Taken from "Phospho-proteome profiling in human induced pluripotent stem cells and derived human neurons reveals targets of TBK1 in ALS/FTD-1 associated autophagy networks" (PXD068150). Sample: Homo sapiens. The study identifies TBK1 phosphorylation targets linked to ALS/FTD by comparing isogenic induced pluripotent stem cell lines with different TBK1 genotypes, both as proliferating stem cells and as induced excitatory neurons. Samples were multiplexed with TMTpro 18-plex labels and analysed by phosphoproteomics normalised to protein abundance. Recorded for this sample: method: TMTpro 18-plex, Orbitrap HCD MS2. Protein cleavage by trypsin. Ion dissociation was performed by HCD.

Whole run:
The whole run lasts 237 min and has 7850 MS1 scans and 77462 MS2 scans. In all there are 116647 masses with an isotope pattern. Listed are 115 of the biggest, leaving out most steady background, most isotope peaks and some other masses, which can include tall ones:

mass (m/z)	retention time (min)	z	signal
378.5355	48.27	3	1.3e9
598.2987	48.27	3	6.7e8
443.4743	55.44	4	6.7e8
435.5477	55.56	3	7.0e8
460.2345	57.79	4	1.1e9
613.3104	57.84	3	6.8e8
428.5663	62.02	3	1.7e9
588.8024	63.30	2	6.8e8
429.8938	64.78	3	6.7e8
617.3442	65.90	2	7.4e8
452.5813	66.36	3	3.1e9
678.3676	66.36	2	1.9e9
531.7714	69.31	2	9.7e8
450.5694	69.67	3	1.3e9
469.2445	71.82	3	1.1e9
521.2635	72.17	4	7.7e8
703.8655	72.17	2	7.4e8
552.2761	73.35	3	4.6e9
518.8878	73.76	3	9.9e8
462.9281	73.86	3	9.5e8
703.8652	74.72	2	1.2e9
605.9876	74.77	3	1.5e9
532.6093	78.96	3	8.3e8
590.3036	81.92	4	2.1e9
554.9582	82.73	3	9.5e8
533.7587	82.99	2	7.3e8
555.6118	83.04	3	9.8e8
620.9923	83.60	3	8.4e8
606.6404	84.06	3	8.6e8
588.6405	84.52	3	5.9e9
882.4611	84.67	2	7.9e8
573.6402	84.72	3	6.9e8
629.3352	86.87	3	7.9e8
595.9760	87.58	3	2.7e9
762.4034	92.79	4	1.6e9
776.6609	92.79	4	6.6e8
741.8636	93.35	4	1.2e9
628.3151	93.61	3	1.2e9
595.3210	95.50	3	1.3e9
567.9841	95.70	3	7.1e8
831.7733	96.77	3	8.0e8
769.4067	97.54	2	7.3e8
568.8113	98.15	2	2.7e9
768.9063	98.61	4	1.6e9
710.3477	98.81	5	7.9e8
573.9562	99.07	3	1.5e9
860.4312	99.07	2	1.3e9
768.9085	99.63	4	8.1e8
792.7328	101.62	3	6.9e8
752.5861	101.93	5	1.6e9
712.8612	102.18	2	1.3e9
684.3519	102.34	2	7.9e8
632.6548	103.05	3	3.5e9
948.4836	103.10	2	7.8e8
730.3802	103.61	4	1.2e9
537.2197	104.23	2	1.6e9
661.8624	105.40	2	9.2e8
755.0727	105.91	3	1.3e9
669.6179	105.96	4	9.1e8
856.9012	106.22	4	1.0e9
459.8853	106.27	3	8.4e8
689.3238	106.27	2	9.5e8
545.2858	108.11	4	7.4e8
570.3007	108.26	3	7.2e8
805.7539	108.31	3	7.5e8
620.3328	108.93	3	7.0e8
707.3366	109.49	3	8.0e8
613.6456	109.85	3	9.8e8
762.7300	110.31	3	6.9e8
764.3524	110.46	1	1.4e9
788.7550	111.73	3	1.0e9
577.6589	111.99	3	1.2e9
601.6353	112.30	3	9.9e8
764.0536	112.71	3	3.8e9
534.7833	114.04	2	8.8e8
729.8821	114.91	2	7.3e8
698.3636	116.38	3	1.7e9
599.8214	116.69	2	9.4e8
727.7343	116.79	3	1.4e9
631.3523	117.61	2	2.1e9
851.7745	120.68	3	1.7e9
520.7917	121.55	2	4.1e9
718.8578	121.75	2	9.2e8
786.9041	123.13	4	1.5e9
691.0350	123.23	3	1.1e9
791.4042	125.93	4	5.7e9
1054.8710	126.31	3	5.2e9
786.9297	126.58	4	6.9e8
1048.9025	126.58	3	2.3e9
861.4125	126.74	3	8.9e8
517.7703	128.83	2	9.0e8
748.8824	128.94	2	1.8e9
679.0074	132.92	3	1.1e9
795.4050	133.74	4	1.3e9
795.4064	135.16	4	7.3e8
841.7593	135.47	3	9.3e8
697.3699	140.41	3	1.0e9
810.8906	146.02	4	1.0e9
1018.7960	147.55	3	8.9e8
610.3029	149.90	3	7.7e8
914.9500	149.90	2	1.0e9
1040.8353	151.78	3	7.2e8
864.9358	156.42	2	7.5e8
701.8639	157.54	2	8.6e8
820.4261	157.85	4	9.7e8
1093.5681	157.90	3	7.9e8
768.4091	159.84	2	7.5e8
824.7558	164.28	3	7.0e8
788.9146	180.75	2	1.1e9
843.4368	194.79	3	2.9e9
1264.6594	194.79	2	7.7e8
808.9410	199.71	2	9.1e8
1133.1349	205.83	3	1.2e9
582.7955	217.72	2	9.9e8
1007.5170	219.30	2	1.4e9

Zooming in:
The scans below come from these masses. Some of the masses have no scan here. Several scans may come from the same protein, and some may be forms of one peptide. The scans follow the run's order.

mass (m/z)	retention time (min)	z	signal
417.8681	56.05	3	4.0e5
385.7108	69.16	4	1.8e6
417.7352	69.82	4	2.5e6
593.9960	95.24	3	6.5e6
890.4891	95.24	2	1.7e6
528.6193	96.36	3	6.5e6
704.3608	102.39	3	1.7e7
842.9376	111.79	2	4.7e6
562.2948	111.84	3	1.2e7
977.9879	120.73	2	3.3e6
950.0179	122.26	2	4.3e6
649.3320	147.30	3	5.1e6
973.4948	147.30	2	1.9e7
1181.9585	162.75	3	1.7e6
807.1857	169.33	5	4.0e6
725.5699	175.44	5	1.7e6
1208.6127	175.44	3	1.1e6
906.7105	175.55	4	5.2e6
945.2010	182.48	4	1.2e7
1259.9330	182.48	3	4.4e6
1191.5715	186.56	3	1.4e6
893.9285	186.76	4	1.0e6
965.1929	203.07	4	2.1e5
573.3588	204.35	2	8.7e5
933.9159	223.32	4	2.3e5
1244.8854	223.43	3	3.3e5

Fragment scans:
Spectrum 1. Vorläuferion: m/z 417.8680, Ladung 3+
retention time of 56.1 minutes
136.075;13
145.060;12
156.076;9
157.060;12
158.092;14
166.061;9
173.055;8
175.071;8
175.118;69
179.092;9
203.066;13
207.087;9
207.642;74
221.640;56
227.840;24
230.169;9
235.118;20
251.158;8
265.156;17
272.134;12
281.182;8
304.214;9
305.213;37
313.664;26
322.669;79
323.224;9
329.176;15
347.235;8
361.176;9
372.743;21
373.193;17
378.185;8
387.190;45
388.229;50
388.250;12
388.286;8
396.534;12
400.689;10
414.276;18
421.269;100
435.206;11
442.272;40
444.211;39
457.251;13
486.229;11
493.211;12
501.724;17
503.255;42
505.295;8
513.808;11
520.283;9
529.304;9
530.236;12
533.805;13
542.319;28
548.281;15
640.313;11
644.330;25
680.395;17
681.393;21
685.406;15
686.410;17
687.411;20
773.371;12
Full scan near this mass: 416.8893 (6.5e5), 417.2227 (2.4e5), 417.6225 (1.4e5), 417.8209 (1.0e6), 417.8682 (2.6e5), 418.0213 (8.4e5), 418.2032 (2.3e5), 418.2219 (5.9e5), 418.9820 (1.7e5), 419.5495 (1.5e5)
Fragment assignments:
y1-NH3: 158.09
y1: 175.12
y2-NH3: 272.13
intact tag: 305.21
y3: 388.23
prec-CH4SO^3+: 396.53
y4-NH3: 486.23
y4: 503.26
b6-H2O^2+: 530.24
b2-CH4SO: 548.28
y5: 640.31
Ranking:
#1 (+304.21)-M(+15.99)C(+57.02)HN(+0.98)VNR: 0.98
Source protein: GMP synthase [glutamine-hydrolyzing] (GMPS, P49915)

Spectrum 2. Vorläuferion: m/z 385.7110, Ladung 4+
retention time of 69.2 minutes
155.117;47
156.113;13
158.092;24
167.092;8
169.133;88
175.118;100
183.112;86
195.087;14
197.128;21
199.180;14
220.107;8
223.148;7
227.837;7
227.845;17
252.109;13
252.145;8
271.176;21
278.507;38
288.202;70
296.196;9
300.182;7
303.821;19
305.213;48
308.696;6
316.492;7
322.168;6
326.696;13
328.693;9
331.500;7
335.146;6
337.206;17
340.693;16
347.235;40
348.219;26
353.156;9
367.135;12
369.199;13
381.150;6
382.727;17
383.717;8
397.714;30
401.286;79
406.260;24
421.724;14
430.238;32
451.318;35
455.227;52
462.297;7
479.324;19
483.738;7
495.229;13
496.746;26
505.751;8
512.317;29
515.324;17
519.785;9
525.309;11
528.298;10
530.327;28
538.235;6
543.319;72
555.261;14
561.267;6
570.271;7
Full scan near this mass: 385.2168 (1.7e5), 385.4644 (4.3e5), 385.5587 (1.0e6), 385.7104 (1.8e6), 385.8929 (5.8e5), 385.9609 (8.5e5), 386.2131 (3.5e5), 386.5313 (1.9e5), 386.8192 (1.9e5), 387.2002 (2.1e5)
Fragment assignments:
y1-NH3: 158.09
y1: 175.12
int HN: 252.11
y2-NH3: 271.18
y2: 288.20
b5^3+: 303.82
intact tag: 305.21
b3^2+: 340.69
int HND: 367.14
b4^2+: 397.71
y3: 401.29
b1: 406.26
y7-H2O^2+: 421.72
b5^2+: 455.23
b6-H2O^2+: 496.75
b6^2+: 505.75
y4-H2O: 512.32
a2: 515.32
b2-H2O: 525.31
y4: 530.33
b2: 543.32
b7-H2O^2+: 561.27
b7^2+: 570.27
Ranking:
#1 (+304.21)-THHNDTELIR: 0.99
Source protein: GMP synthase [glutamine-hydrolyzing] (GMPS, P49915)

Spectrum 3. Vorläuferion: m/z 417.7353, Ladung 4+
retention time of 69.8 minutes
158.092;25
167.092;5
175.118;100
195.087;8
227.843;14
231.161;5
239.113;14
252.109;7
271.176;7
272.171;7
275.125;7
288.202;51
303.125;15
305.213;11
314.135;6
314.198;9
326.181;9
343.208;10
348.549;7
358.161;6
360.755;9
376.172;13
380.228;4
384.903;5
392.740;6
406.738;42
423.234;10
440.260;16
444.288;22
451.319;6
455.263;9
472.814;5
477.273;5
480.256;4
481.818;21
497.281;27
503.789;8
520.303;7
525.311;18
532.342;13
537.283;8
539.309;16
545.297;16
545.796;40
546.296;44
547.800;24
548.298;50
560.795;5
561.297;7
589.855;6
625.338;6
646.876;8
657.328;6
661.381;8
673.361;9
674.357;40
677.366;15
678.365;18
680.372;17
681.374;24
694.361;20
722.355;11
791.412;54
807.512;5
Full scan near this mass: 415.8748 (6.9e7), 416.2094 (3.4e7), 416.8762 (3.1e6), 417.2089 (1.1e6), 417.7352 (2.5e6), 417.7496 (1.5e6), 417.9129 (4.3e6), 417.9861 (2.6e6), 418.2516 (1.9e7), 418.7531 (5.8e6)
Fragment assignments:
b2: 239.11
b5^2+: 303.13
intact tag: 305.21
b3-H2O: 358.16
y3^2+: 360.76
b3: 376.17
y1: 451.32
y5-H2O^2+: 472.81
y9^3+: 477.27
y5^2+: 481.82
y6^2+: 532.34
y7^2+: 589.86
y8^2+: 646.88
Ranking:
#1 THHNDTELIRK(+304.21): 0.90
Source protein: GMP synthase [glutamine-hydrolyzing] (GMPS, P49915)

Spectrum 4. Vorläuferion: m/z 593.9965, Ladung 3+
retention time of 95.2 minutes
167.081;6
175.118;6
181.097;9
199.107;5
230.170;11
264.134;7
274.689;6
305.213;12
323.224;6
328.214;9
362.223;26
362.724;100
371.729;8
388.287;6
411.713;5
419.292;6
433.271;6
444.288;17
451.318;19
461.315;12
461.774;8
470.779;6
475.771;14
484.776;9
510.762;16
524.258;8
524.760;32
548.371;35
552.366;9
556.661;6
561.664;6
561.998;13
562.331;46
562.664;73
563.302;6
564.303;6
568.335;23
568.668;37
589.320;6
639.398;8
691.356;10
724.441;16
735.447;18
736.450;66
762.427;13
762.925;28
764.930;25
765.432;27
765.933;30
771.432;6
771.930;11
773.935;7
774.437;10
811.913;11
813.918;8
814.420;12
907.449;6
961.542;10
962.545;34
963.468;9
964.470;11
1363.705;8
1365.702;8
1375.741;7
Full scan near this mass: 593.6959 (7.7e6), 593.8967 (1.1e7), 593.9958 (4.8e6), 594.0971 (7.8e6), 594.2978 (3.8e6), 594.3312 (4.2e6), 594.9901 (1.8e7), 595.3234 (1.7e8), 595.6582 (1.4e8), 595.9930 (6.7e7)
Fragment assignments:
y2^2+: 274.69
intact tag: 305.21
b1: 433.27
y1: 451.32
y2: 548.37
b3: 691.36
b7: 963.47
b7 isotope: 964.47
Ranking:
#1 (+304.21)-QEEASGGPTAPK(+304.21): 0.90
Source protein: Vasodilator-stimulated phosphoprotein (VASP, P50552)

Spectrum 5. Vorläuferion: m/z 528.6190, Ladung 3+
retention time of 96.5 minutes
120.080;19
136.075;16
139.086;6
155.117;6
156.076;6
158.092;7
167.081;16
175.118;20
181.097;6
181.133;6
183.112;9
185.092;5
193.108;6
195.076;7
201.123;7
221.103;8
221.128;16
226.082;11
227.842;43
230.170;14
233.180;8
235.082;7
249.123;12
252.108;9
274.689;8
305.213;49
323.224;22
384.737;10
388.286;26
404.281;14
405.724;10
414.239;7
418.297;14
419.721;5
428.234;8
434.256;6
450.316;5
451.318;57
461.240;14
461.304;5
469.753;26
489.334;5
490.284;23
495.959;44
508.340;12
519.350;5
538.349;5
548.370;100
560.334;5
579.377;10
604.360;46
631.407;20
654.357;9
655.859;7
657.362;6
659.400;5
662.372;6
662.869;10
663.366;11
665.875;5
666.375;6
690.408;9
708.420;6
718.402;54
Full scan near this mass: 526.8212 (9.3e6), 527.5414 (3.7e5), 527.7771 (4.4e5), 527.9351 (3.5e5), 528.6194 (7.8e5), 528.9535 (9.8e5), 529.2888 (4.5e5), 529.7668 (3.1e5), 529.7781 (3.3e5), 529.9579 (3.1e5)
Fragment assignments:
int NH: 252.11
y2^2+: 274.69
intact tag: 305.21
y4-H3PO4^2+: 384.74
b1: 418.30
b5-NH3^2+: 419.72
b5^2+: 428.23
y1: 451.32
b6-H3PO4^2+: 469.75
b2: 489.33
prec-H3PO4^3+: 495.96
y2: 548.37
b3: 604.36
y3-H3PO4: 631.41
a4: 690.41
b4: 718.40
Ranking:
#1 (+304.21)-IADNHT(+79.97)PK(+304.21): 0.99
Source protein: Small ubiquitin-related modifier 1 (SUMO1, P63165)

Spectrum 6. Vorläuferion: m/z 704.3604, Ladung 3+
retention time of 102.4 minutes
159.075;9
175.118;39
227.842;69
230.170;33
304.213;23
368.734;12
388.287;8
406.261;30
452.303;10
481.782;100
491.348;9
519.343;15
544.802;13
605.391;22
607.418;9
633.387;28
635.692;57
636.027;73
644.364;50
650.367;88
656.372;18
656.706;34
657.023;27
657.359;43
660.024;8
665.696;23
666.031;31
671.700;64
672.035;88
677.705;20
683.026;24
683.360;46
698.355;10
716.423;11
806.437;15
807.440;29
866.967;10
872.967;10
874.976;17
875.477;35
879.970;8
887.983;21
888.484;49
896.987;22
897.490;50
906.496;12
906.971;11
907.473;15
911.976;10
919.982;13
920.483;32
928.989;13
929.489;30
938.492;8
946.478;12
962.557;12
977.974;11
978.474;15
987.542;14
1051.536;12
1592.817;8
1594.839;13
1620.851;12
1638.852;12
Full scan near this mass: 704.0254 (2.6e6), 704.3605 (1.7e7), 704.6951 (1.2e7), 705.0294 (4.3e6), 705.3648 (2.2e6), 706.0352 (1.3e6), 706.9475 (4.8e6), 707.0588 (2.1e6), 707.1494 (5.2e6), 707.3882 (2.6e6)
Fragment assignments:
y1: 175.12
y2^2+: 304.21
y3^2+: 368.73
b1: 406.26
y5^2+: 481.78
a2: 491.35
b2: 519.34
a3: 605.39
y2: 607.42
b3: 633.39
prec-H3PO4^3+: 671.70
prec-H3PO4^3+ isotope: 672.04
prec-CH4SO^3+: 683.03
prec-CH4SO^3+ isotope: 683.36
prec-H2O^3+: 698.36
b4-CH4SO: 716.42
y5: 962.56
b7-H3PO4: 1051.54
Ranking:
#1 (+304.21)-TLNM(+15.99)TTS(+79.97)PEEK(+304.21)R: 0.50
#2 (+304.21)-TLNM(+15.99)T(+79.97)TSPEEK(+304.21)R: 0.30
#3 (+304.21)-TLNM(+15.99)TT(+79.97)SPEEK(+304.21)R: 0.15
Source protein: GMP synthase [glutamine-hydrolyzing] (GMPS, P49915)

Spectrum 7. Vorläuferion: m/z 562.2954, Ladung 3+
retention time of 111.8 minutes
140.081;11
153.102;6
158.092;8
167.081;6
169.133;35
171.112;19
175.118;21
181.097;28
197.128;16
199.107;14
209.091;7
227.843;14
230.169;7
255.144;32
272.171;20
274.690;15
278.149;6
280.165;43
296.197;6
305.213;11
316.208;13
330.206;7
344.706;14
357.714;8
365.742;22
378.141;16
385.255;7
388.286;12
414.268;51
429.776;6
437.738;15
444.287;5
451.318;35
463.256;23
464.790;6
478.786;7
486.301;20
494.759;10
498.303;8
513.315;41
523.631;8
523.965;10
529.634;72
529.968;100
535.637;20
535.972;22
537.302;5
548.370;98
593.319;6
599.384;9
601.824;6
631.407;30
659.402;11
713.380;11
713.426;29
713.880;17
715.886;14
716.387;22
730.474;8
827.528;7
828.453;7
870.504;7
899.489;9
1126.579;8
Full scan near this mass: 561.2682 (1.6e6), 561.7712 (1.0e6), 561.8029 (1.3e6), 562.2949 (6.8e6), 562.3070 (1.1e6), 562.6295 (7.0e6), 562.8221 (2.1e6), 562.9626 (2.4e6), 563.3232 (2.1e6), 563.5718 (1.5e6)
Fragment assignments:
y1-NH3: 158.09
y1: 175.12
y2-NH3: 255.14
y2: 272.17
intact tag: 305.21
b4-H3PO4^2+: 344.71
y3: 385.26
b6-H3PO4^2+: 437.74
y4: 486.30
b7-H3PO4^2+: 494.76
prec-H3PO4^3+: 529.63
prec-H3PO4^3+ isotope: 529.97
y5: 599.38
b9-H3PO4^2+: 601.82
y6: 713.43
y7: 828.45
y8: 899.49
y11-H3PO4: 1126.58
Ranking:
#1 (+304.21)-RSAS(+79.97)ADNLTLPR: 0.90
#2 (+304.21)-RS(+79.97)ASADNLTLPR: 0.10
Source protein: Cyclin-Y (CCNY, Q8ND76)

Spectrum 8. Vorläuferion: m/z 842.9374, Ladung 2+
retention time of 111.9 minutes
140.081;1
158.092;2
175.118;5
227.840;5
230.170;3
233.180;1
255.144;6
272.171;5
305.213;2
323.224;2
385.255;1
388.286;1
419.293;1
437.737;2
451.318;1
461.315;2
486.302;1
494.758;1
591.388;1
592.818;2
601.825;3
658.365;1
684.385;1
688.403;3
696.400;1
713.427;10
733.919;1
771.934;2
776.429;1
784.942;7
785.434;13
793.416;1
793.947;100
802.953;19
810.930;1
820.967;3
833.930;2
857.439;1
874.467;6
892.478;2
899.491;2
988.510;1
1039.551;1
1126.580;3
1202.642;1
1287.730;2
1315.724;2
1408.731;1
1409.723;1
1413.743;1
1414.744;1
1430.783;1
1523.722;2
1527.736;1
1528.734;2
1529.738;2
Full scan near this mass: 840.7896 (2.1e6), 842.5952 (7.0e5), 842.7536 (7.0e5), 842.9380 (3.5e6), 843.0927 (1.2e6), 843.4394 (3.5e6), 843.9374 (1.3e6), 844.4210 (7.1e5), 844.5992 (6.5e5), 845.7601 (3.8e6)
Same neutral mass as scan 7, in a different charge state and at about the same time. Shared peaks include scan 7's y1, y2, y3, y4, y6 and y8.
Fragment assignments:
y1-NH3: 158.09
y1: 175.12
y2-NH3: 255.14
y2: 272.17
intact tag: 305.21
y3: 385.26
b6-H3PO4^2+: 437.74
b1: 461.32
y4: 486.30
b7-H3PO4^2+: 494.76
a3: 591.39
b9-H3PO4^2+: 601.83
b10-H3PO4^2+: 658.37
b4-H3PO4: 688.40
y6-NH3: 696.40
y6: 713.43
prec-H3PO4^2+: 793.95
prec-H2O^2+: 833.93
b6-H3PO4: 874.47
y8: 899.49
b7-H3PO4: 988.51
y10-H3PO4: 1039.55
y11-H3PO4: 1126.58
b9-H3PO4: 1202.64
b10-H3PO4: 1315.72
Ranking:
#1 (+304.21)-RSAS(+79.97)ADNLTLPR: 0.75
#2 (+304.21)-RS(+79.97)ASADNLTLPR: 0.20
Source protein: Cyclin-Y (CCNY, Q8ND76)

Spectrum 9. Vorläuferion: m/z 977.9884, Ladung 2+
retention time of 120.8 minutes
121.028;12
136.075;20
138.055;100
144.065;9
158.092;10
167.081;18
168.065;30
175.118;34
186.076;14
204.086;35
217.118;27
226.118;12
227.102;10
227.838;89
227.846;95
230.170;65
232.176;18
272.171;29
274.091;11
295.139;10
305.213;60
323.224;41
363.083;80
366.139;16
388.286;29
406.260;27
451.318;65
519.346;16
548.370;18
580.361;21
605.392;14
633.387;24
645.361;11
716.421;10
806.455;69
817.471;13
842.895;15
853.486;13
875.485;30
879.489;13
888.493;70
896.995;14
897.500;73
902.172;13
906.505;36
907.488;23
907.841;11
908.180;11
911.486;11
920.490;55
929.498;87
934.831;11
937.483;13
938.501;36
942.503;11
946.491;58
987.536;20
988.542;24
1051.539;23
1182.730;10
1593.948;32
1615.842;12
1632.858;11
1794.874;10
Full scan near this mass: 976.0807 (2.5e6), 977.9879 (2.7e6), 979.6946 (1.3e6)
Fragment assignments:
intact tag: 305.21
b1: 406.26
y1: 451.32
b2: 519.35
y2: 580.36
a3: 605.39
b3: 633.39
b4-CH4SO: 716.42
y4: 806.46
b5-CH4SO: 817.47
b7-H3PO4: 1051.54
Ranking:
#1 (+304.21)-TLNM(+15.99)TTS(+79.97)PEEK(+304.21): 0.90
Source protein: GMP synthase [glutamine-hydrolyzing] (GMPS, P49915)

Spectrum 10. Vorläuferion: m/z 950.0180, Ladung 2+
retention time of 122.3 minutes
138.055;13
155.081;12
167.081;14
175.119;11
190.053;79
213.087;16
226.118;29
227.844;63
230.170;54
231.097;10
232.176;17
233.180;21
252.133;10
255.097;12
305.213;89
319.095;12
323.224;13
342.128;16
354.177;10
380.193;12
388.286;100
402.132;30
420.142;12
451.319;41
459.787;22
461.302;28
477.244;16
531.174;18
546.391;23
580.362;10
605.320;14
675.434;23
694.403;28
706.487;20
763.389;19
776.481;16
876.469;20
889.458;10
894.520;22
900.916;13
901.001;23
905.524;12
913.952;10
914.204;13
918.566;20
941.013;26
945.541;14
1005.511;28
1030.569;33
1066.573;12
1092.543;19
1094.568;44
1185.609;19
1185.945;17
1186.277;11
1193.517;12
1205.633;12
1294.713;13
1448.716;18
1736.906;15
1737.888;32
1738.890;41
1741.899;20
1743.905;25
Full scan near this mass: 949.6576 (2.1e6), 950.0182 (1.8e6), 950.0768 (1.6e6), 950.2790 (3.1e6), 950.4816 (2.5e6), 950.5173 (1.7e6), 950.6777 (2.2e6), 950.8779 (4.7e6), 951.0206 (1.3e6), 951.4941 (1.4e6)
Fragment assignments:
intact tag: 305.21
y1: 451.32
y2: 580.36
b3: 605.32
y3: 694.40
b5: 763.39
b6: 876.47
y5: 894.52
prec-H2O^2+: 941.01
b7: 1005.51
b8: 1092.54
b9: 1205.63
y9: 1294.71
b11: 1448.72
Ranking:
#1 (+304.21)-GNEGTLESINEK(+304.21): 0.99
Source protein: DNA/RNA-binding protein KIN17 (KIN, O60870)

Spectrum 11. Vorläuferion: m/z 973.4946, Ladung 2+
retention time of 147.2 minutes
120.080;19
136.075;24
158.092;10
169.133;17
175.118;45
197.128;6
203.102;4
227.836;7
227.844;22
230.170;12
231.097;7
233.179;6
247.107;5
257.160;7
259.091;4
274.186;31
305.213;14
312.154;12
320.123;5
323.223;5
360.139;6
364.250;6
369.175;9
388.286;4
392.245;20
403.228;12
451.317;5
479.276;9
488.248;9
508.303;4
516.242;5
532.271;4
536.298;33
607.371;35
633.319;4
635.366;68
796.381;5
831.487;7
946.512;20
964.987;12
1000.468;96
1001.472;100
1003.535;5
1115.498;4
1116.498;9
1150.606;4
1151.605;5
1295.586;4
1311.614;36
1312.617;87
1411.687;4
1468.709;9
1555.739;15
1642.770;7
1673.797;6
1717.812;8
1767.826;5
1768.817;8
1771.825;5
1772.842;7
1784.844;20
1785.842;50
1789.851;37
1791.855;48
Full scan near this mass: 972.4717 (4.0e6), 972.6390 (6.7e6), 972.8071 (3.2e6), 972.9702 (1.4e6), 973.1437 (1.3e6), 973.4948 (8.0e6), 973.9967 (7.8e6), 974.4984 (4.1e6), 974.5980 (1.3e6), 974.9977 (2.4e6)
Fragment assignments:
imm(F): 120.08
imm(Y): 136.08
y1-NH3: 158.09
int VP-CO: 169.13
y1: 175.12
int VP: 197.13
int TE-CO: 203.10
int TE: 231.10
y2-NH3: 257.16
int EE: 259.09
y2: 274.19
intact tag: 305.21
int PVD: 312.15
int DGF: 320.12
int TEE: 360.14
a1: 364.25
int PVDG: 369.18
b1: 392.25
y3: 403.23
b2: 479.28
a3: 508.30
int PVDGF: 516.24
y4: 532.27
b3: 536.30
a4: 607.37
y5: 633.32
b4: 635.37
y6: 796.38
b6: 831.49
b7: 946.51
prec-NH3^2+: 964.99
y8: 1000.47
y8 isotope: 1001.47
b8: 1003.54
y9: 1115.50
b9: 1150.61
b9 isotope: 1151.61
y11: 1311.61
Ranking:
#1 (+304.21)-SSGVPVDGFYTEEVR: 0.99
Source protein: Cancer-related nucleoside-triphosphatase (NTPCR, Q9BSD7)

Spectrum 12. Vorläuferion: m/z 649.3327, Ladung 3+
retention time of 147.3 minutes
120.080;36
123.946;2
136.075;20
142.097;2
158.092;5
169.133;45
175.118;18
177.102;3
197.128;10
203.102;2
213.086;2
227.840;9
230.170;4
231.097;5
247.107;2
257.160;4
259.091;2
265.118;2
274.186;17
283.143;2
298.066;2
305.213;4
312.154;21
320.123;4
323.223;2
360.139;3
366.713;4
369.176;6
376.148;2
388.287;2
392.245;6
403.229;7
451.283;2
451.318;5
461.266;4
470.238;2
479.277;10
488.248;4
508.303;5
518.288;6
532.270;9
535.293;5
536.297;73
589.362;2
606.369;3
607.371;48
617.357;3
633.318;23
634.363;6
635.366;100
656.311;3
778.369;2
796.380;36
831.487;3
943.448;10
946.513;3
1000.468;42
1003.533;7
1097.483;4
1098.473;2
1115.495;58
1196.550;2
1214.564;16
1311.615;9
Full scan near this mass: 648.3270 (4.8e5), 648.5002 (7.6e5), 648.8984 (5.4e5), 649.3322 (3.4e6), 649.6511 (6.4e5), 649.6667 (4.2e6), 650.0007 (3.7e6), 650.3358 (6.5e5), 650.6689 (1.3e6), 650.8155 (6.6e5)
Same neutral mass as scan 11, at another charge and at about the same time. Shared peaks include that scan's y2, y3, y4, y5, y6, y8, y9 and y11.
Fragment assignments:
imm(F): 120.08
imm(Y): 136.08
y1-NH3: 158.09
int VP-CO: 169.13
y1: 175.12
int VP: 197.13
int TE-CO: 203.10
int TE-H2O: 213.09
int TE: 231.10
int YT-H2O: 247.11
y2-NH3: 257.16
int EE: 259.09
int YT: 265.12
y2: 274.19
intact tag: 305.21
int PVD: 312.15
int DGF: 320.12
int TEE: 360.14
int PVDG: 369.18
b1: 392.25
y3: 403.23
a2: 451.28
b2-H2O: 461.27
b2: 479.28
a3: 508.30
b3-H2O: 518.29
y4: 532.27
b3: 536.30
a4: 607.37
b4-H2O: 617.36
y5: 633.32
b4: 635.37
y11^2+: 656.31
y6-H2O: 778.37
y6: 796.38
b6: 831.49
y7: 943.45
b7: 946.51
y8: 1000.47
b8: 1003.53
y9-H2O: 1097.48
y9-NH3: 1098.47
y9: 1115.50
y10-H2O: 1196.55
y10: 1214.56
y11: 1311.62
Ranking:
#1 (+304.21)-SSGVPVDGFYTEEVR: 0.99
Source protein: Cancer-related nucleoside-triphosphatase (NTPCR, Q9BSD7)

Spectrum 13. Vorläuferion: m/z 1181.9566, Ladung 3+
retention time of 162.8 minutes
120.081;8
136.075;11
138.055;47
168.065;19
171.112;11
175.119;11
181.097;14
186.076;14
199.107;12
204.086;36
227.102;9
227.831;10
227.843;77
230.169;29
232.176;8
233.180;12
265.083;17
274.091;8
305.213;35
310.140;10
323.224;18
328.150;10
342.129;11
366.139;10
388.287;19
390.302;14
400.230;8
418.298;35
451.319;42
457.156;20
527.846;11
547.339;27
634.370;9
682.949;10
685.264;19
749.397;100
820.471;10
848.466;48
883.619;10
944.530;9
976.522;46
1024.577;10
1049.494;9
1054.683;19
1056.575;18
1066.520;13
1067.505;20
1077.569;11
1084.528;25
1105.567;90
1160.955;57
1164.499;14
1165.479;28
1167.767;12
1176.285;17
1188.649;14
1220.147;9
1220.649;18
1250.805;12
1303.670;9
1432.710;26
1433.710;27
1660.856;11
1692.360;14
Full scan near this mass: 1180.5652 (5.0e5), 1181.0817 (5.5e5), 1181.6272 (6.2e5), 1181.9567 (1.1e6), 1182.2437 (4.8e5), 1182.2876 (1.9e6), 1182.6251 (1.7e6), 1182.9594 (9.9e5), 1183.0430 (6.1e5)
Fragment assignments:
intact tag: 305.21
int EPT-H2O: 310.14
int EPT: 328.15
int PED: 342.13
a1: 390.30
b1: 418.30
y1: 451.32
int PEDD: 457.16
y4^2+: 527.85
b2: 547.34
b3: 634.37
int PEDDLD: 685.26
b4: 749.40
a5: 820.47
b5: 848.47
y2: 883.62
b6: 976.52
y13-CH4SO^2+: 1024.58
y4: 1054.68
y13^2+: 1056.58
a7: 1077.57
b7: 1105.57
y5: 1167.77
prec-NH3^3+: 1176.29
y16^2+: 1220.15
y16^2+ isotope: 1220.65
y6-CH4SO: 1250.81
b9: 1303.67
b10: 1432.71
b10 isotope: 1433.71
Ranking:
#1 (+304.21)-IESDVQEPTEPEDDLDIM(+15.99)LGNK(+304.21)K(+304.21): 0.99
Source protein: Eukaryotic translation initiation factor 2 subunit 2 (EIF2S2, P20042)

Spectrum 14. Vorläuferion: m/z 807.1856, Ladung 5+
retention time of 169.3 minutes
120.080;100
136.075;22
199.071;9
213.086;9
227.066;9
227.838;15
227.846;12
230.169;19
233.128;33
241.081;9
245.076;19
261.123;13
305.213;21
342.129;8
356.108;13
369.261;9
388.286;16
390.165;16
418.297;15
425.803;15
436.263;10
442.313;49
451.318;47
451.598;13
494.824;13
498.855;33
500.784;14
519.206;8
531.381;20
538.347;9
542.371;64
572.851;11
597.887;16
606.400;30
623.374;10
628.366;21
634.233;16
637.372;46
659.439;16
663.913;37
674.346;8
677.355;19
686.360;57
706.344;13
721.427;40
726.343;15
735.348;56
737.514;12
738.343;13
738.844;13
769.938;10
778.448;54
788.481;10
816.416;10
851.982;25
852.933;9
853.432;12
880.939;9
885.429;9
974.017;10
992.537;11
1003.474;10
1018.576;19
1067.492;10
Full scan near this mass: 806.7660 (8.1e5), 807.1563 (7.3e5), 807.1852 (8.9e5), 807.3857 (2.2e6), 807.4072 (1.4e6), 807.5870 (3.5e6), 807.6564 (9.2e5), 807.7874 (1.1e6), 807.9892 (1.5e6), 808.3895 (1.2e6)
Fragment assignments:
imm(F): 120.08
imm(Y): 136.08
int ED-H2O: 227.07
int PY-CO: 233.13
int ED: 245.08
int PY: 261.12
intact tag: 305.21
b1^2+: 369.26
int EPY: 390.17
b2^2+: 425.80
y2^2+: 442.31
y1: 451.32
y3^2+: 498.86
int EPYE: 519.21
y4^2+: 542.37
y5-NH3^2+: 597.89
y5^2+: 606.40
int PYEED: 634.23
y6^2+: 663.91
y7^2+: 721.43
b7-H3PO4^2+: 735.35
b1: 737.51
y8-NH3^2+: 769.94
y8^2+: 778.45
y9^2+: 851.98
y11^2+: 974.02
Ranking:
#1 (+304.21)-K(+304.21)LSS(+79.97)S(+79.97)S(+79.97)EPYEEDEFNDDQSIK(+304.21)K(+304.21): 0.25
#2 (+304.21)-K(+304.21)LS(+79.97)S(+79.97)SS(+79.97)EPYEEDEFNDDQSIK(+304.21)K(+304.21): 0.25
#3 (+304.21)-K(+304.21)LS(+79.97)SS(+79.97)S(+79.97)EPYEEDEFNDDQSIK(+304.21)K(+304.21): 0.25
#4 (+304.21)-K(+304.21)LS(+79.97)S(+79.97)S(+79.97)SEPYEEDEFNDDQSIK(+304.21)K(+304.21): 0.15
Source protein: SWI/SNF-related matrix-associated actin-dependent regulator of chromatin subfamily A containing DEAD/H box 1 (SMARCAD1, Q9H4L7)

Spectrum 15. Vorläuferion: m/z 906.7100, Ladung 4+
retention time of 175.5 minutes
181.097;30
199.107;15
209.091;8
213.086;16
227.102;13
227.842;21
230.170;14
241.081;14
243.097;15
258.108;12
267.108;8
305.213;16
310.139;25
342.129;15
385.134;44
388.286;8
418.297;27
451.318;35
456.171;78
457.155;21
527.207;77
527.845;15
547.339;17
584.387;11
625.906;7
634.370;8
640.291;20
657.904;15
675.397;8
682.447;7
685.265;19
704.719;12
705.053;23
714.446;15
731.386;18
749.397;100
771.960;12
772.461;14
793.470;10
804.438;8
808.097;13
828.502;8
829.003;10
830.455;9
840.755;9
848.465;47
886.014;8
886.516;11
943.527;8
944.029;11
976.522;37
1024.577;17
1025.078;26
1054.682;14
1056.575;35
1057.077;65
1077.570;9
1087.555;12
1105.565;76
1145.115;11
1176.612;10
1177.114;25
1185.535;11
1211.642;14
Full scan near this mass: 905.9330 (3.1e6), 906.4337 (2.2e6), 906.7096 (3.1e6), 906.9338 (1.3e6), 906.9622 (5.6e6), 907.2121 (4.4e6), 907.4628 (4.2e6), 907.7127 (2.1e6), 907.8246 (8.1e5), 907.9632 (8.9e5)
Compared with scan 13, the neutral mass is about 79.96 Da heavier. The peaks in common include scan 13's b4, b5, b6, b7, y1, y4, y4^2+ and y13^2+.
Fragment assignments:
int EP-CO: 199.11
int EP-H2O: 209.09
int EP: 227.10
int QE: 258.11
intact tag: 305.21
int PED: 342.13
b1: 418.30
y1: 451.32
int PEDD: 457.16
y4^2+: 527.85
b2: 547.34
y5^2+: 584.39
y6-CH4SO^2+: 625.91
b3: 634.37
y6^2+: 657.90
y7-CH4SO^2+: 682.45
int PEDDLD: 685.27
y13^3+: 704.72
y13^3+ isotope: 705.05
y7^2+: 714.45
b4-H2O: 731.39
b4: 749.40
y8^2+: 771.96
y8^2+ isotope: 772.46
y9^2+: 828.50
y9^2+ isotope: 829.00
b5-H2O: 830.46
b5: 848.47
y10^2+: 886.01
y10^2+ isotope: 886.52
y11^2+: 943.53
y11^2+ isotope: 944.03
b6: 976.52
y13-CH4SO^2+: 1024.58
y13-CH4SO^2+ isotope: 1025.08
y4: 1054.68
y13^2+: 1056.58
y13^2+ isotope: 1057.08
a7: 1077.57
b7-H2O: 1087.56
b7: 1105.57
Ranking:
#1 (+304.21)-IESDVQEPT(+79.97)EPEDDLDIM(+15.99)LGNK(+304.21)K(+304.21): 0.99
Source protein: Eukaryotic translation initiation factor 2 subunit 2 (EIF2S2, P20042)

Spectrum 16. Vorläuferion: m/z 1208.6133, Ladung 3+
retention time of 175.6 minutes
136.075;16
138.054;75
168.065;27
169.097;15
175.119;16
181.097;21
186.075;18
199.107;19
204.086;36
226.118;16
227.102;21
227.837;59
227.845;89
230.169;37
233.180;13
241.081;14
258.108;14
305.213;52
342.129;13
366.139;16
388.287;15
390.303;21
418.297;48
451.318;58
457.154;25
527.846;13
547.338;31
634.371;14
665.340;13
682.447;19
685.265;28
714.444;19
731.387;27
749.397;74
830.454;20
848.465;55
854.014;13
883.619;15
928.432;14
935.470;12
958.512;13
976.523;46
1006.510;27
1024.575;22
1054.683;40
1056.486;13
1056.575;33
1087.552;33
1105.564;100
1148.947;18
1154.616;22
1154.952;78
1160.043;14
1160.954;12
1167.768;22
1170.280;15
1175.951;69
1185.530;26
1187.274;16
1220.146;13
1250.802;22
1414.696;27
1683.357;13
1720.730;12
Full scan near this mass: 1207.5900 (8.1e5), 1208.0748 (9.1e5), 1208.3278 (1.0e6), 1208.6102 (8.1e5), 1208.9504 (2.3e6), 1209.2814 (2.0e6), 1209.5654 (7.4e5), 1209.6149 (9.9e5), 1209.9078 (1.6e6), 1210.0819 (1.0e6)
Same neutral mass as scan 15, at another charge and at about the same time. Shared peaks include that scan's b5, b6, b7, y1, y4, y4^2+, y7^2+ and y13^2+.
Fragment assignments:
int EP-CO: 199.11
int EP: 227.10
int QE: 258.11
intact tag: 305.21
int PED: 342.13
a1: 390.30
b1: 418.30
y1: 451.32
int PEDD: 457.15
y4^2+: 527.85
b2: 547.34
b3: 634.37
y7-CH4SO^2+: 682.45
int PEDDLD: 685.27
y7^2+: 714.44
b4-H2O: 731.39
b4: 749.40
b5-H2O: 830.45
b5: 848.47
y2: 883.62
b6-H2O: 958.51
b6: 976.52
y13-CH4SO^2+: 1024.58
y4: 1054.68
y13^2+: 1056.58
b7-H2O: 1087.55
b7: 1105.56
y5: 1167.77
prec-H3PO4^3+: 1175.95
prec-CH4SO^3+: 1187.27
y6-CH4SO: 1250.80
b10-H3PO4: 1414.70
Ranking:
#1 (+304.21)-IESDVQEPT(+79.97)EPEDDLDIM(+15.99)LGNK(+304.21)K(+304.21): 0.90
#2 (+304.21)-IES(+79.97)DVQEPTEPEDDLDIM(+15.99)LGNK(+304.21)K(+304.21): 0.10
Source protein: Eukaryotic translation initiation factor 2 subunit 2 (EIF2S2, P20042)

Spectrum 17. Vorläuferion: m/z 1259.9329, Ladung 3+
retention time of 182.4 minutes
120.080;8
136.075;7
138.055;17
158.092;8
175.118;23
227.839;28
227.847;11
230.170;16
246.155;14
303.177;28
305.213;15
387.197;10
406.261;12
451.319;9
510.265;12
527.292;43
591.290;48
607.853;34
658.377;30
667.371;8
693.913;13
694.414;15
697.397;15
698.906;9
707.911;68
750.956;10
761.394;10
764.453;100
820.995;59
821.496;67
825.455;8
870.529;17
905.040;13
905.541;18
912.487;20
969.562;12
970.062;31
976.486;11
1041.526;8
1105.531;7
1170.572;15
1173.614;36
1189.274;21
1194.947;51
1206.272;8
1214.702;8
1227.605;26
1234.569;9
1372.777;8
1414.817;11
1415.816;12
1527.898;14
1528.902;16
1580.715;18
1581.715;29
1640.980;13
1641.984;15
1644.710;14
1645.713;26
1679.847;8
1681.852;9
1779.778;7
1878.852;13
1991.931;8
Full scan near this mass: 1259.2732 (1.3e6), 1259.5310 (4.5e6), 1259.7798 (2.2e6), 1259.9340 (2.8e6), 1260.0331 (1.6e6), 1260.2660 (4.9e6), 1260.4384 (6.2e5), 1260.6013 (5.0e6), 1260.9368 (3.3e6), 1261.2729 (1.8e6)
Fragment assignments:
imm(F): 120.08
y1-NH3: 158.09
y1: 175.12
y2: 246.16
intact tag: 305.21
b1: 406.26
y5-CH4SO: 527.29
y5: 591.29
b5^2+: 607.85
b6^2+: 658.38
b3: 667.37
int FNK(+304.21): 694.41
y7-CH4SO: 697.40
b7-H2O^2+: 698.91
b7^2+: 707.91
y7: 761.39
b8^2+: 764.45
b9^2+: 821.00
b9^2+ isotope: 821.50
y8-CH4SO: 825.46
b10^2+: 870.53
b11-H3PO4^2+: 905.04
b11-H3PO4^2+ isotope: 905.54
y9-CH4SO: 912.49
b12-H3PO4^2+: 969.56
y9: 976.49
y10-CH4SO: 1041.53
y10: 1105.53
y11-CH4SO: 1170.57
b5: 1214.70
y11: 1234.57
b7: 1414.82
b7 isotope: 1415.82
b8: 1527.90
b8 isotope: 1528.90
b9: 1640.98
b9 isotope: 1641.98
y15-H3PO4: 1644.71
y15-H3PO4 isotope: 1645.71
Ranking:
#1 (+304.21)-TFNK(+304.21)DTVIIVS(+79.97)EPS(+79.97)EDEESQGLPTM(+15.99)AR: 0.99
Source protein: SWI/SNF-related matrix-associated actin-dependent regulator of chromatin subfamily A containing DEAD/H box 1 (SMARCAD1, Q9H4L7)

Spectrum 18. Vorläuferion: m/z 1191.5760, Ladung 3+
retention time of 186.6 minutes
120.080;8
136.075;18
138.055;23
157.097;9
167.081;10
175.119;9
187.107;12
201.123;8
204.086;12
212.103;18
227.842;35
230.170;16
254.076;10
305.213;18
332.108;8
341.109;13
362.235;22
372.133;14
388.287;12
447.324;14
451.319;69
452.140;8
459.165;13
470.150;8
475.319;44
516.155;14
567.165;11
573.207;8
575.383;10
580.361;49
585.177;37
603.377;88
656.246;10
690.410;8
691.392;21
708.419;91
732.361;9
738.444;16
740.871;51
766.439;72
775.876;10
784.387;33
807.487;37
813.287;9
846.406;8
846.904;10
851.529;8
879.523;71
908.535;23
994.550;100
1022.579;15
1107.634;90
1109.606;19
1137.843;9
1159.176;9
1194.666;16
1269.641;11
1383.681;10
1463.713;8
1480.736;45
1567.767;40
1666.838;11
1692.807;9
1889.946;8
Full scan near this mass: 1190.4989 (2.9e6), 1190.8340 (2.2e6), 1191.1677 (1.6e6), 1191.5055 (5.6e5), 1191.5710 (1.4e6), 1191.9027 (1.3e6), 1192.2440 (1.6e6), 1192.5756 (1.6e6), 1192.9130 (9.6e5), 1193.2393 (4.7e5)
Fragment assignments:
imm(Y): 136.08
int VS: 187.11
int LS: 201.12
int PN: 212.10
intact tag: 305.21
b1: 362.24
int PNC(+57.02): 372.13
a2: 447.32
y1: 451.32
int SPNC(+57.02): 459.17
b2: 475.32
int PNC(+57.02)SN: 573.21
a3: 575.38
y2: 580.36
b3: 603.38
y3-H2O: 690.41
y3-NH3: 691.39
y3: 708.42
y10-NH3^2+: 732.36
a4: 738.44
y10^2+: 740.87
b4: 766.44
y11-NH3^2+: 775.88
y11^2+: 784.39
y4: 807.49
a5: 851.53
b5: 879.52
y5: 908.54
b6: 994.55
y6: 1022.58
b7: 1107.63
y7: 1109.61
b8: 1194.67
y8: 1269.64
y9: 1383.68
y10-NH3: 1463.71
y10: 1480.74
y11: 1567.77
y12: 1666.84
Ranking:
#1 (+304.21)-GIQYIDLSSDS(+79.97)EDVVSPNC(+57.02)SNTVQEK(+304.21): 0.45
#2 (+304.21)-GIQYIDLSS(+79.97)DSEDVVSPNC(+57.02)SNTVQEK(+304.21): 0.45
Source protein: SWI/SNF-related matrix-associated actin-dependent regulator of chromatin subfamily A containing DEAD/H box 1 (SMARCAD1, Q9H4L7)

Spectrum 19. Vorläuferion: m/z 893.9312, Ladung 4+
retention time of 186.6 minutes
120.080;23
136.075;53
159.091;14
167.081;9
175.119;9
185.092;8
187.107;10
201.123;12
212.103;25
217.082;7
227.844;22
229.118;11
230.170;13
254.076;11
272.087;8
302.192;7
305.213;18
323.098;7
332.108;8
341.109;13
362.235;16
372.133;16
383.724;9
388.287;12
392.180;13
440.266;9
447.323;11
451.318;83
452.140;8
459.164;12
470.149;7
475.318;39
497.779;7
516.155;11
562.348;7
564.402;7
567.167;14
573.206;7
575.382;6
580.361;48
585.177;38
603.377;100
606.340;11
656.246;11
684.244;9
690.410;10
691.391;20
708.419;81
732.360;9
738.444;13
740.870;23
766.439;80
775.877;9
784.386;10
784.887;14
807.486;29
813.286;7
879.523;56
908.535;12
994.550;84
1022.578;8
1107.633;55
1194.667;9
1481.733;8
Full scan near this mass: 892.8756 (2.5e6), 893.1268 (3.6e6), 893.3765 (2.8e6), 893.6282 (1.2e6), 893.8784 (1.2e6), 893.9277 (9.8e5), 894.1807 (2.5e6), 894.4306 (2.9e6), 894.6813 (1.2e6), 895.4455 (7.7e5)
Fragment assignments:
imm(Y): 136.08
int SP-H2O: 167.08
int SP: 185.09
int VS: 187.11
int LS: 201.12
int PN: 212.10
int SE: 217.08
int ID: 229.12
intact tag: 305.21
int DSE: 332.11
b1: 362.24
int PNC(+57.02): 372.13
int YID: 392.18
a2: 447.32
y1: 451.32
int SPNC(+57.02): 459.16
b2: 475.32
y2-H2O: 562.35
int PNC(+57.02)SN: 573.21
a3: 575.38
y2: 580.36
b3: 603.38
y3-H2O: 690.41
y3-NH3: 691.39
y3: 708.42
y10-NH3^2+: 732.36
a4: 738.44
y10^2+: 740.87
b4: 766.44
y11-NH3^2+: 775.88
y11^2+: 784.39
y11^2+ isotope: 784.89
y4: 807.49
b5: 879.52
y5: 908.54
b6: 994.55
y6: 1022.58
b7: 1107.63
b8: 1194.67
Ranking:
#1 (+304.21)-GIQYIDLSS(+79.97)DSEDVVSPNC(+57.02)SNTVQEK(+304.21): 0.35
#2 (+304.21)-GIQYIDLSSDS(+79.97)EDVVSPNC(+57.02)SNTVQEK(+304.21): 0.35
#3 (+304.21)-GIQYIDLSSDSEDVVS(+79.97)PNC(+57.02)SNTVQEK(+304.21): 0.25
Source protein: SWI/SNF-related matrix-associated actin-dependent regulator of chromatin subfamily A containing DEAD/H box 1 (SMARCAD1, Q9H4L7)

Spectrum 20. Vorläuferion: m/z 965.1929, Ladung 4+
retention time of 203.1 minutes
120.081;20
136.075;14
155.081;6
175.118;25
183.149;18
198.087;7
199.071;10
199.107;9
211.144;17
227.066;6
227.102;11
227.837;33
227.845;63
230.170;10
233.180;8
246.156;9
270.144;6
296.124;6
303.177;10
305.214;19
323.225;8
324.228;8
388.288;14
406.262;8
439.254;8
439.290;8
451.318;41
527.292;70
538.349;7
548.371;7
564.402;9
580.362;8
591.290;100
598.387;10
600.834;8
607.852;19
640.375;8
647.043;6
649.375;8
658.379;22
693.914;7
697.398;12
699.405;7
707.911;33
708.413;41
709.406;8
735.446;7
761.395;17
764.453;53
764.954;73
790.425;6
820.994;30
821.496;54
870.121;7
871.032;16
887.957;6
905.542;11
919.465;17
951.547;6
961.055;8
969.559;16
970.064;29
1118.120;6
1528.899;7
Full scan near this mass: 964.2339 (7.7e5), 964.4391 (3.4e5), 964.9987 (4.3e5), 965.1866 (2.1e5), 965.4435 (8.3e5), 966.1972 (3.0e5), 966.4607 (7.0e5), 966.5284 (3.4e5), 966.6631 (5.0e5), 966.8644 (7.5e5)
Compared with scan 17, the neutral mass is about 79.97 Da heavier. The peaks in common include scan 17's b6^2+, b7^2+, b8^2+, b9^2+, y1, y2, y5 and y7.
Fragment assignments:
imm(F): 120.08
y1: 175.12
y2: 246.16
intact tag: 305.21
b1: 406.26
y5-CH4SO: 527.29
y5: 591.29
b5^2+: 607.85
y6-CH4SO: 640.38
b6^2+: 658.38
y7-CH4SO: 697.40
b7^2+: 707.91
b7^2+ isotope: 708.41
y7: 761.40
b8^2+: 764.45
b8^2+ isotope: 764.95
b9^2+: 820.99
b9^2+ isotope: 821.50
b12-H3PO4^2+: 969.56
b12-H3PO4^2+ isotope: 970.06
Ranking:
#1 (+304.21)-TFNK(+304.21)DTVIIVS(+79.97)EPS(+79.97)EDEES(+79.97)QGLPTM(+15.99)AR: 0.85
Source protein: SWI/SNF-related matrix-associated actin-dependent regulator of chromatin subfamily A containing DEAD/H box 1 (SMARCAD1, Q9H4L7)

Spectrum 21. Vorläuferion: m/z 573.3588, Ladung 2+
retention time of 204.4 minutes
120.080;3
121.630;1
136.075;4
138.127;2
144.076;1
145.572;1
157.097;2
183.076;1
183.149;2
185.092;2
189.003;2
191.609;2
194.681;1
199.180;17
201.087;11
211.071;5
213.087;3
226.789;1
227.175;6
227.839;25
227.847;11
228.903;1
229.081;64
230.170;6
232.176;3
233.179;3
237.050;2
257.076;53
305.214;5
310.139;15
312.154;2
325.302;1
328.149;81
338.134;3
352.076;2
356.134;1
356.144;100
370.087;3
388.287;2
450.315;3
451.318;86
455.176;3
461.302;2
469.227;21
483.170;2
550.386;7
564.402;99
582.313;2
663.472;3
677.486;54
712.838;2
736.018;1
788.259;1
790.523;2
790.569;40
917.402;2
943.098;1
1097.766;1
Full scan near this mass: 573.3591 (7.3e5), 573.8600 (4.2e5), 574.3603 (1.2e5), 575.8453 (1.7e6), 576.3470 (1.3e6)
Fragment assignments:
int IL-CO: 199.18
int IL: 227.18
intact tag: 305.21
a3: 328.15
b3-H2O: 338.13
b3: 356.14
y1: 451.32
b4: 469.23
y2: 564.40
b5: 582.31
y3: 677.49
y4: 790.57
Ranking:
#1 (+42.01)-PSEILLK(+304.21): 0.95
Source protein: F-box only protein 15 (FBXO15, Q8NCQ5)

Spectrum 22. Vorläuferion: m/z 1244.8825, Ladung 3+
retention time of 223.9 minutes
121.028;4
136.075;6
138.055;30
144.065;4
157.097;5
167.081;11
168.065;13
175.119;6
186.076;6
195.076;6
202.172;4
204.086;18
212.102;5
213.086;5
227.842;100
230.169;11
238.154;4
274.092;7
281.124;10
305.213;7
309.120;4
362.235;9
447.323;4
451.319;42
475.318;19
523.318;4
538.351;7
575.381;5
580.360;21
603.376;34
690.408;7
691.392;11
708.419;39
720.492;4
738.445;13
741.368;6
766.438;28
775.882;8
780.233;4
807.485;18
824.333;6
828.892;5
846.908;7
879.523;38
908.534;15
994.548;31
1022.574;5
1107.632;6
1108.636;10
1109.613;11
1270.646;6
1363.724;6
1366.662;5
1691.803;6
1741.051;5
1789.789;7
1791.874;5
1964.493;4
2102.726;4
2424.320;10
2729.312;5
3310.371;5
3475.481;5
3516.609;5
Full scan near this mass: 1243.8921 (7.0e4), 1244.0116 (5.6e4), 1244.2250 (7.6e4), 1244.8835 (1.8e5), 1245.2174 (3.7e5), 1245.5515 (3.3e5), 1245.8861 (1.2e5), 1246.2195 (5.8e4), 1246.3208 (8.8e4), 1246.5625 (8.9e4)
Fragment assignments:
imm(Y): 136.08
int PN: 212.10
intact tag: 305.21
b1: 362.24
a2: 447.32
y1: 451.32
b2: 475.32
a3: 575.38
y2: 580.36
b3: 603.38
y3-H2O: 690.41
y3-NH3: 691.39
y3: 708.42
a4: 738.45
b4: 766.44
y4: 807.49
b5: 879.52
y5: 908.53
b6: 994.55
y6: 1022.57
b7: 1107.63
y7: 1109.61
y9-NH3: 1366.66
b13-H3PO4: 1789.79
Ranking:
#1 (+304.21)-GIQYIDLS(+79.97)S(+79.97)DSEDVVS(+79.97)PNC(+57.02)SNTVQEK(+304.21): 0.40
#2 (+304.21)-GIQYIDLS(+79.97)SDS(+79.97)EDVVS(+79.97)PNC(+57.02)SNTVQEK(+304.21): 0.35
#3 (+304.21)-GIQYIDLSS(+79.97)DS(+79.97)EDVVS(+79.97)PNC(+57.02)SNTVQEK(+304.21): 0.25
Source protein: SWI/SNF-related matrix-associated actin-dependent regulator of chromatin subfamily A containing DEAD/H box 1 (SMARCAD1, Q9H4L7)

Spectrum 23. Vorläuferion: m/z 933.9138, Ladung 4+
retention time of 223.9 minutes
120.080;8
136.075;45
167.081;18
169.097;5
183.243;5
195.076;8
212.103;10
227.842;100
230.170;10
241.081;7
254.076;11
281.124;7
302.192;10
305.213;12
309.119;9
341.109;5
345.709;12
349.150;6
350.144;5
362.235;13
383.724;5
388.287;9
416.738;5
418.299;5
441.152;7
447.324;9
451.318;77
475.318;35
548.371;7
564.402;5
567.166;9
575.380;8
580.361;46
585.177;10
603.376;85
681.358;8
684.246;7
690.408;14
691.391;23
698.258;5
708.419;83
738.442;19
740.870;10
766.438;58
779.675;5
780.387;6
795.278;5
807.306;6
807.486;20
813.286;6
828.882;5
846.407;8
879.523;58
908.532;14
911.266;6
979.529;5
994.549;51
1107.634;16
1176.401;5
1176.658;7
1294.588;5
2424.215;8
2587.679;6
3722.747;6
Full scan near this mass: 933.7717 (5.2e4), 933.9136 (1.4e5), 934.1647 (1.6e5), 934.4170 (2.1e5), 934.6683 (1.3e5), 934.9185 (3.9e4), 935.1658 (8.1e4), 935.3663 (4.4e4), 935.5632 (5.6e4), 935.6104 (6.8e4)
Fragment assignments:
imm(Y): 136.08
int PN: 212.10
intact tag: 305.21
y3-H2O^2+: 345.71
b1: 362.24
a2: 447.32
y1: 451.32
b2: 475.32
a3: 575.38
y2: 580.36
b3: 603.38
y3-H2O: 690.41
y3-NH3: 691.39
y3: 708.42
a4: 738.44
y10^2+: 740.87
b4: 766.44
y4: 807.49
b5: 879.52
y5: 908.53
b6: 994.55
b7: 1107.63
b8-H3PO4: 1176.66
Ranking:
#1 (+304.21)-GIQYIDLS(+79.97)SDS(+79.97)EDVVS(+79.97)PNC(+57.02)SNTVQEK(+304.21): 0.25
#2 (+304.21)-GIQYIDLS(+79.97)S(+79.97)DSEDVVS(+79.97)PNC(+57.02)SNTVQEK(+304.21): 0.25
#3 (+304.21)-GIQYIDLSS(+79.97)DS(+79.97)EDVVS(+79.97)PNC(+57.02)SNTVQEK(+304.21): 0.20
#4 (+304.21)-GIQYIDLS(+79.97)S(+79.97)DS(+79.97)EDVVSPNC(+57.02)SNTVQEK(+304.21): 0.10
Source protein: SWI/SNF-related matrix-associated actin-dependent regulator of chromatin subfamily A containing DEAD/H box 1 (SMARCAD1, Q9H4L7)

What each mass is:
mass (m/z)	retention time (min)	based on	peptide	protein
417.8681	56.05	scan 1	(+304.21)-M(+15.99)C(+57.02)HN(+0.98)VNR	GMPS
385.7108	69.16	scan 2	(+304.21)-THHNDTELIR	GMPS
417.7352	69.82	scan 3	THHNDTELIRK(+304.21)	GMPS
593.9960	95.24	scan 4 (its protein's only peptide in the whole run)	(+304.21)-QEEASGGPTAPK(+304.21)	VASP (rests on one peptide)
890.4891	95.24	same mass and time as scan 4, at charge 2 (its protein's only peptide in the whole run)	(+304.21)-QEEASGGPTAPK(+304.21)	VASP (rests on one peptide)
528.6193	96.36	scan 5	(+304.21)-IADNHT(+79.97)PK(+304.21)	SUMO1
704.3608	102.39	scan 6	(+304.21)-TLNM(+15.99)TTS(+79.97)PEEK(+304.21)R (site uncertain)	GMPS
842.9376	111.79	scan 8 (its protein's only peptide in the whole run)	(+304.21)-RSAS(+79.97)ADNLTLPR (site uncertain)	CCNY (rests on one peptide)
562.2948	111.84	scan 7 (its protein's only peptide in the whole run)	(+304.21)-RSAS(+79.97)ADNLTLPR (site uncertain)	CCNY (rests on one peptide)
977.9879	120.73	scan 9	(+304.21)-TLNM(+15.99)TTS(+79.97)PEEK(+304.21)	GMPS
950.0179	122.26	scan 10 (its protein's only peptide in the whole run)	(+304.21)-GNEGTLESINEK(+304.21)	KIN (rests on one peptide)
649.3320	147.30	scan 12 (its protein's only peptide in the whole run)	(+304.21)-SSGVPVDGFYTEEVR	NTPCR (rests on one peptide)
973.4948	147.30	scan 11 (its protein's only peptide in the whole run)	(+304.21)-SSGVPVDGFYTEEVR	NTPCR (rests on one peptide)
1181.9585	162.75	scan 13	(+304.21)-IESDVQEPTEPEDDLDIM(+15.99)LGNK(+304.21)K(+304.21)	EIF2S2
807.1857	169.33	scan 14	(+304.21)-K(+304.21)LSS(+79.97)S(+79.97)S(+79.97)EPYEEDEFNDDQSIK(+304.21)K(+304.21) (site uncertain)	SMARCAD1
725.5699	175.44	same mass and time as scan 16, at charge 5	(+304.21)-IESDVQEPT(+79.97)EPEDDLDIM(+15.99)LGNK(+304.21)K(+304.21) (site uncertain)	EIF2S2
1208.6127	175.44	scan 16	(+304.21)-IESDVQEPT(+79.97)EPEDDLDIM(+15.99)LGNK(+304.21)K(+304.21) (site uncertain)	EIF2S2
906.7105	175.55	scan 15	(+304.21)-IESDVQEPT(+79.97)EPEDDLDIM(+15.99)LGNK(+304.21)K(+304.21)	EIF2S2
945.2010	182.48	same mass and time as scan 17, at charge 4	(+304.21)-TFNK(+304.21)DTVIIVS(+79.97)EPS(+79.97)EDEESQGLPTM(+15.99)AR	SMARCAD1
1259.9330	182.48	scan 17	(+304.21)-TFNK(+304.21)DTVIIVS(+79.97)EPS(+79.97)EDEESQGLPTM(+15.99)AR	SMARCAD1
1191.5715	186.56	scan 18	(+304.21)-GIQYIDLSSDS(+79.97)EDVVSPNC(+57.02)SNTVQEK(+304.21) (site uncertain)	SMARCAD1
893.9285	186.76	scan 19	(+304.21)-GIQYIDLSS(+79.97)DSEDVVSPNC(+57.02)SNTVQEK(+304.21) (site uncertain)	SMARCAD1
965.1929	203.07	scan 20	(+304.21)-TFNK(+304.21)DTVIIVS(+79.97)EPS(+79.97)EDEES(+79.97)QGLPTM(+15.99)AR	SMARCAD1
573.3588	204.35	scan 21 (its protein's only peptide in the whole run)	(+42.01)-PSEILLK(+304.21)	FBXO15 (rests on one peptide)
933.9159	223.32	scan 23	(+304.21)-GIQYIDLS(+79.97)SDS(+79.97)EDVVS(+79.97)PNC(+57.02)SNTVQEK(+304.21) (site uncertain)	SMARCAD1
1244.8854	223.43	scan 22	(+304.21)-GIQYIDLS(+79.97)S(+79.97)DSEDVVS(+79.97)PNC(+57.02)SNTVQEK(+304.21) (site uncertain)	SMARCAD1

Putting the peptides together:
- Scans 1, 2, 3, 6 and 9: 5 peptides of GMP synthase [glutamine-hydrolyzing] (GMPS, P49915). These scans cover residues 326-337, 390-400 and 553-559 of its 693 residues.
- Scans 14, 17, 18, 19, 20, 22 and 23: 3 peptides of SWI/SNF-related matrix-associated actin-dependent regulator of chromatin subfamily A containing DEAD/H box 1 (SMARCAD1, Q9H4L7). These scans cover residues 88-140 and 209-230 of its 1026 residues.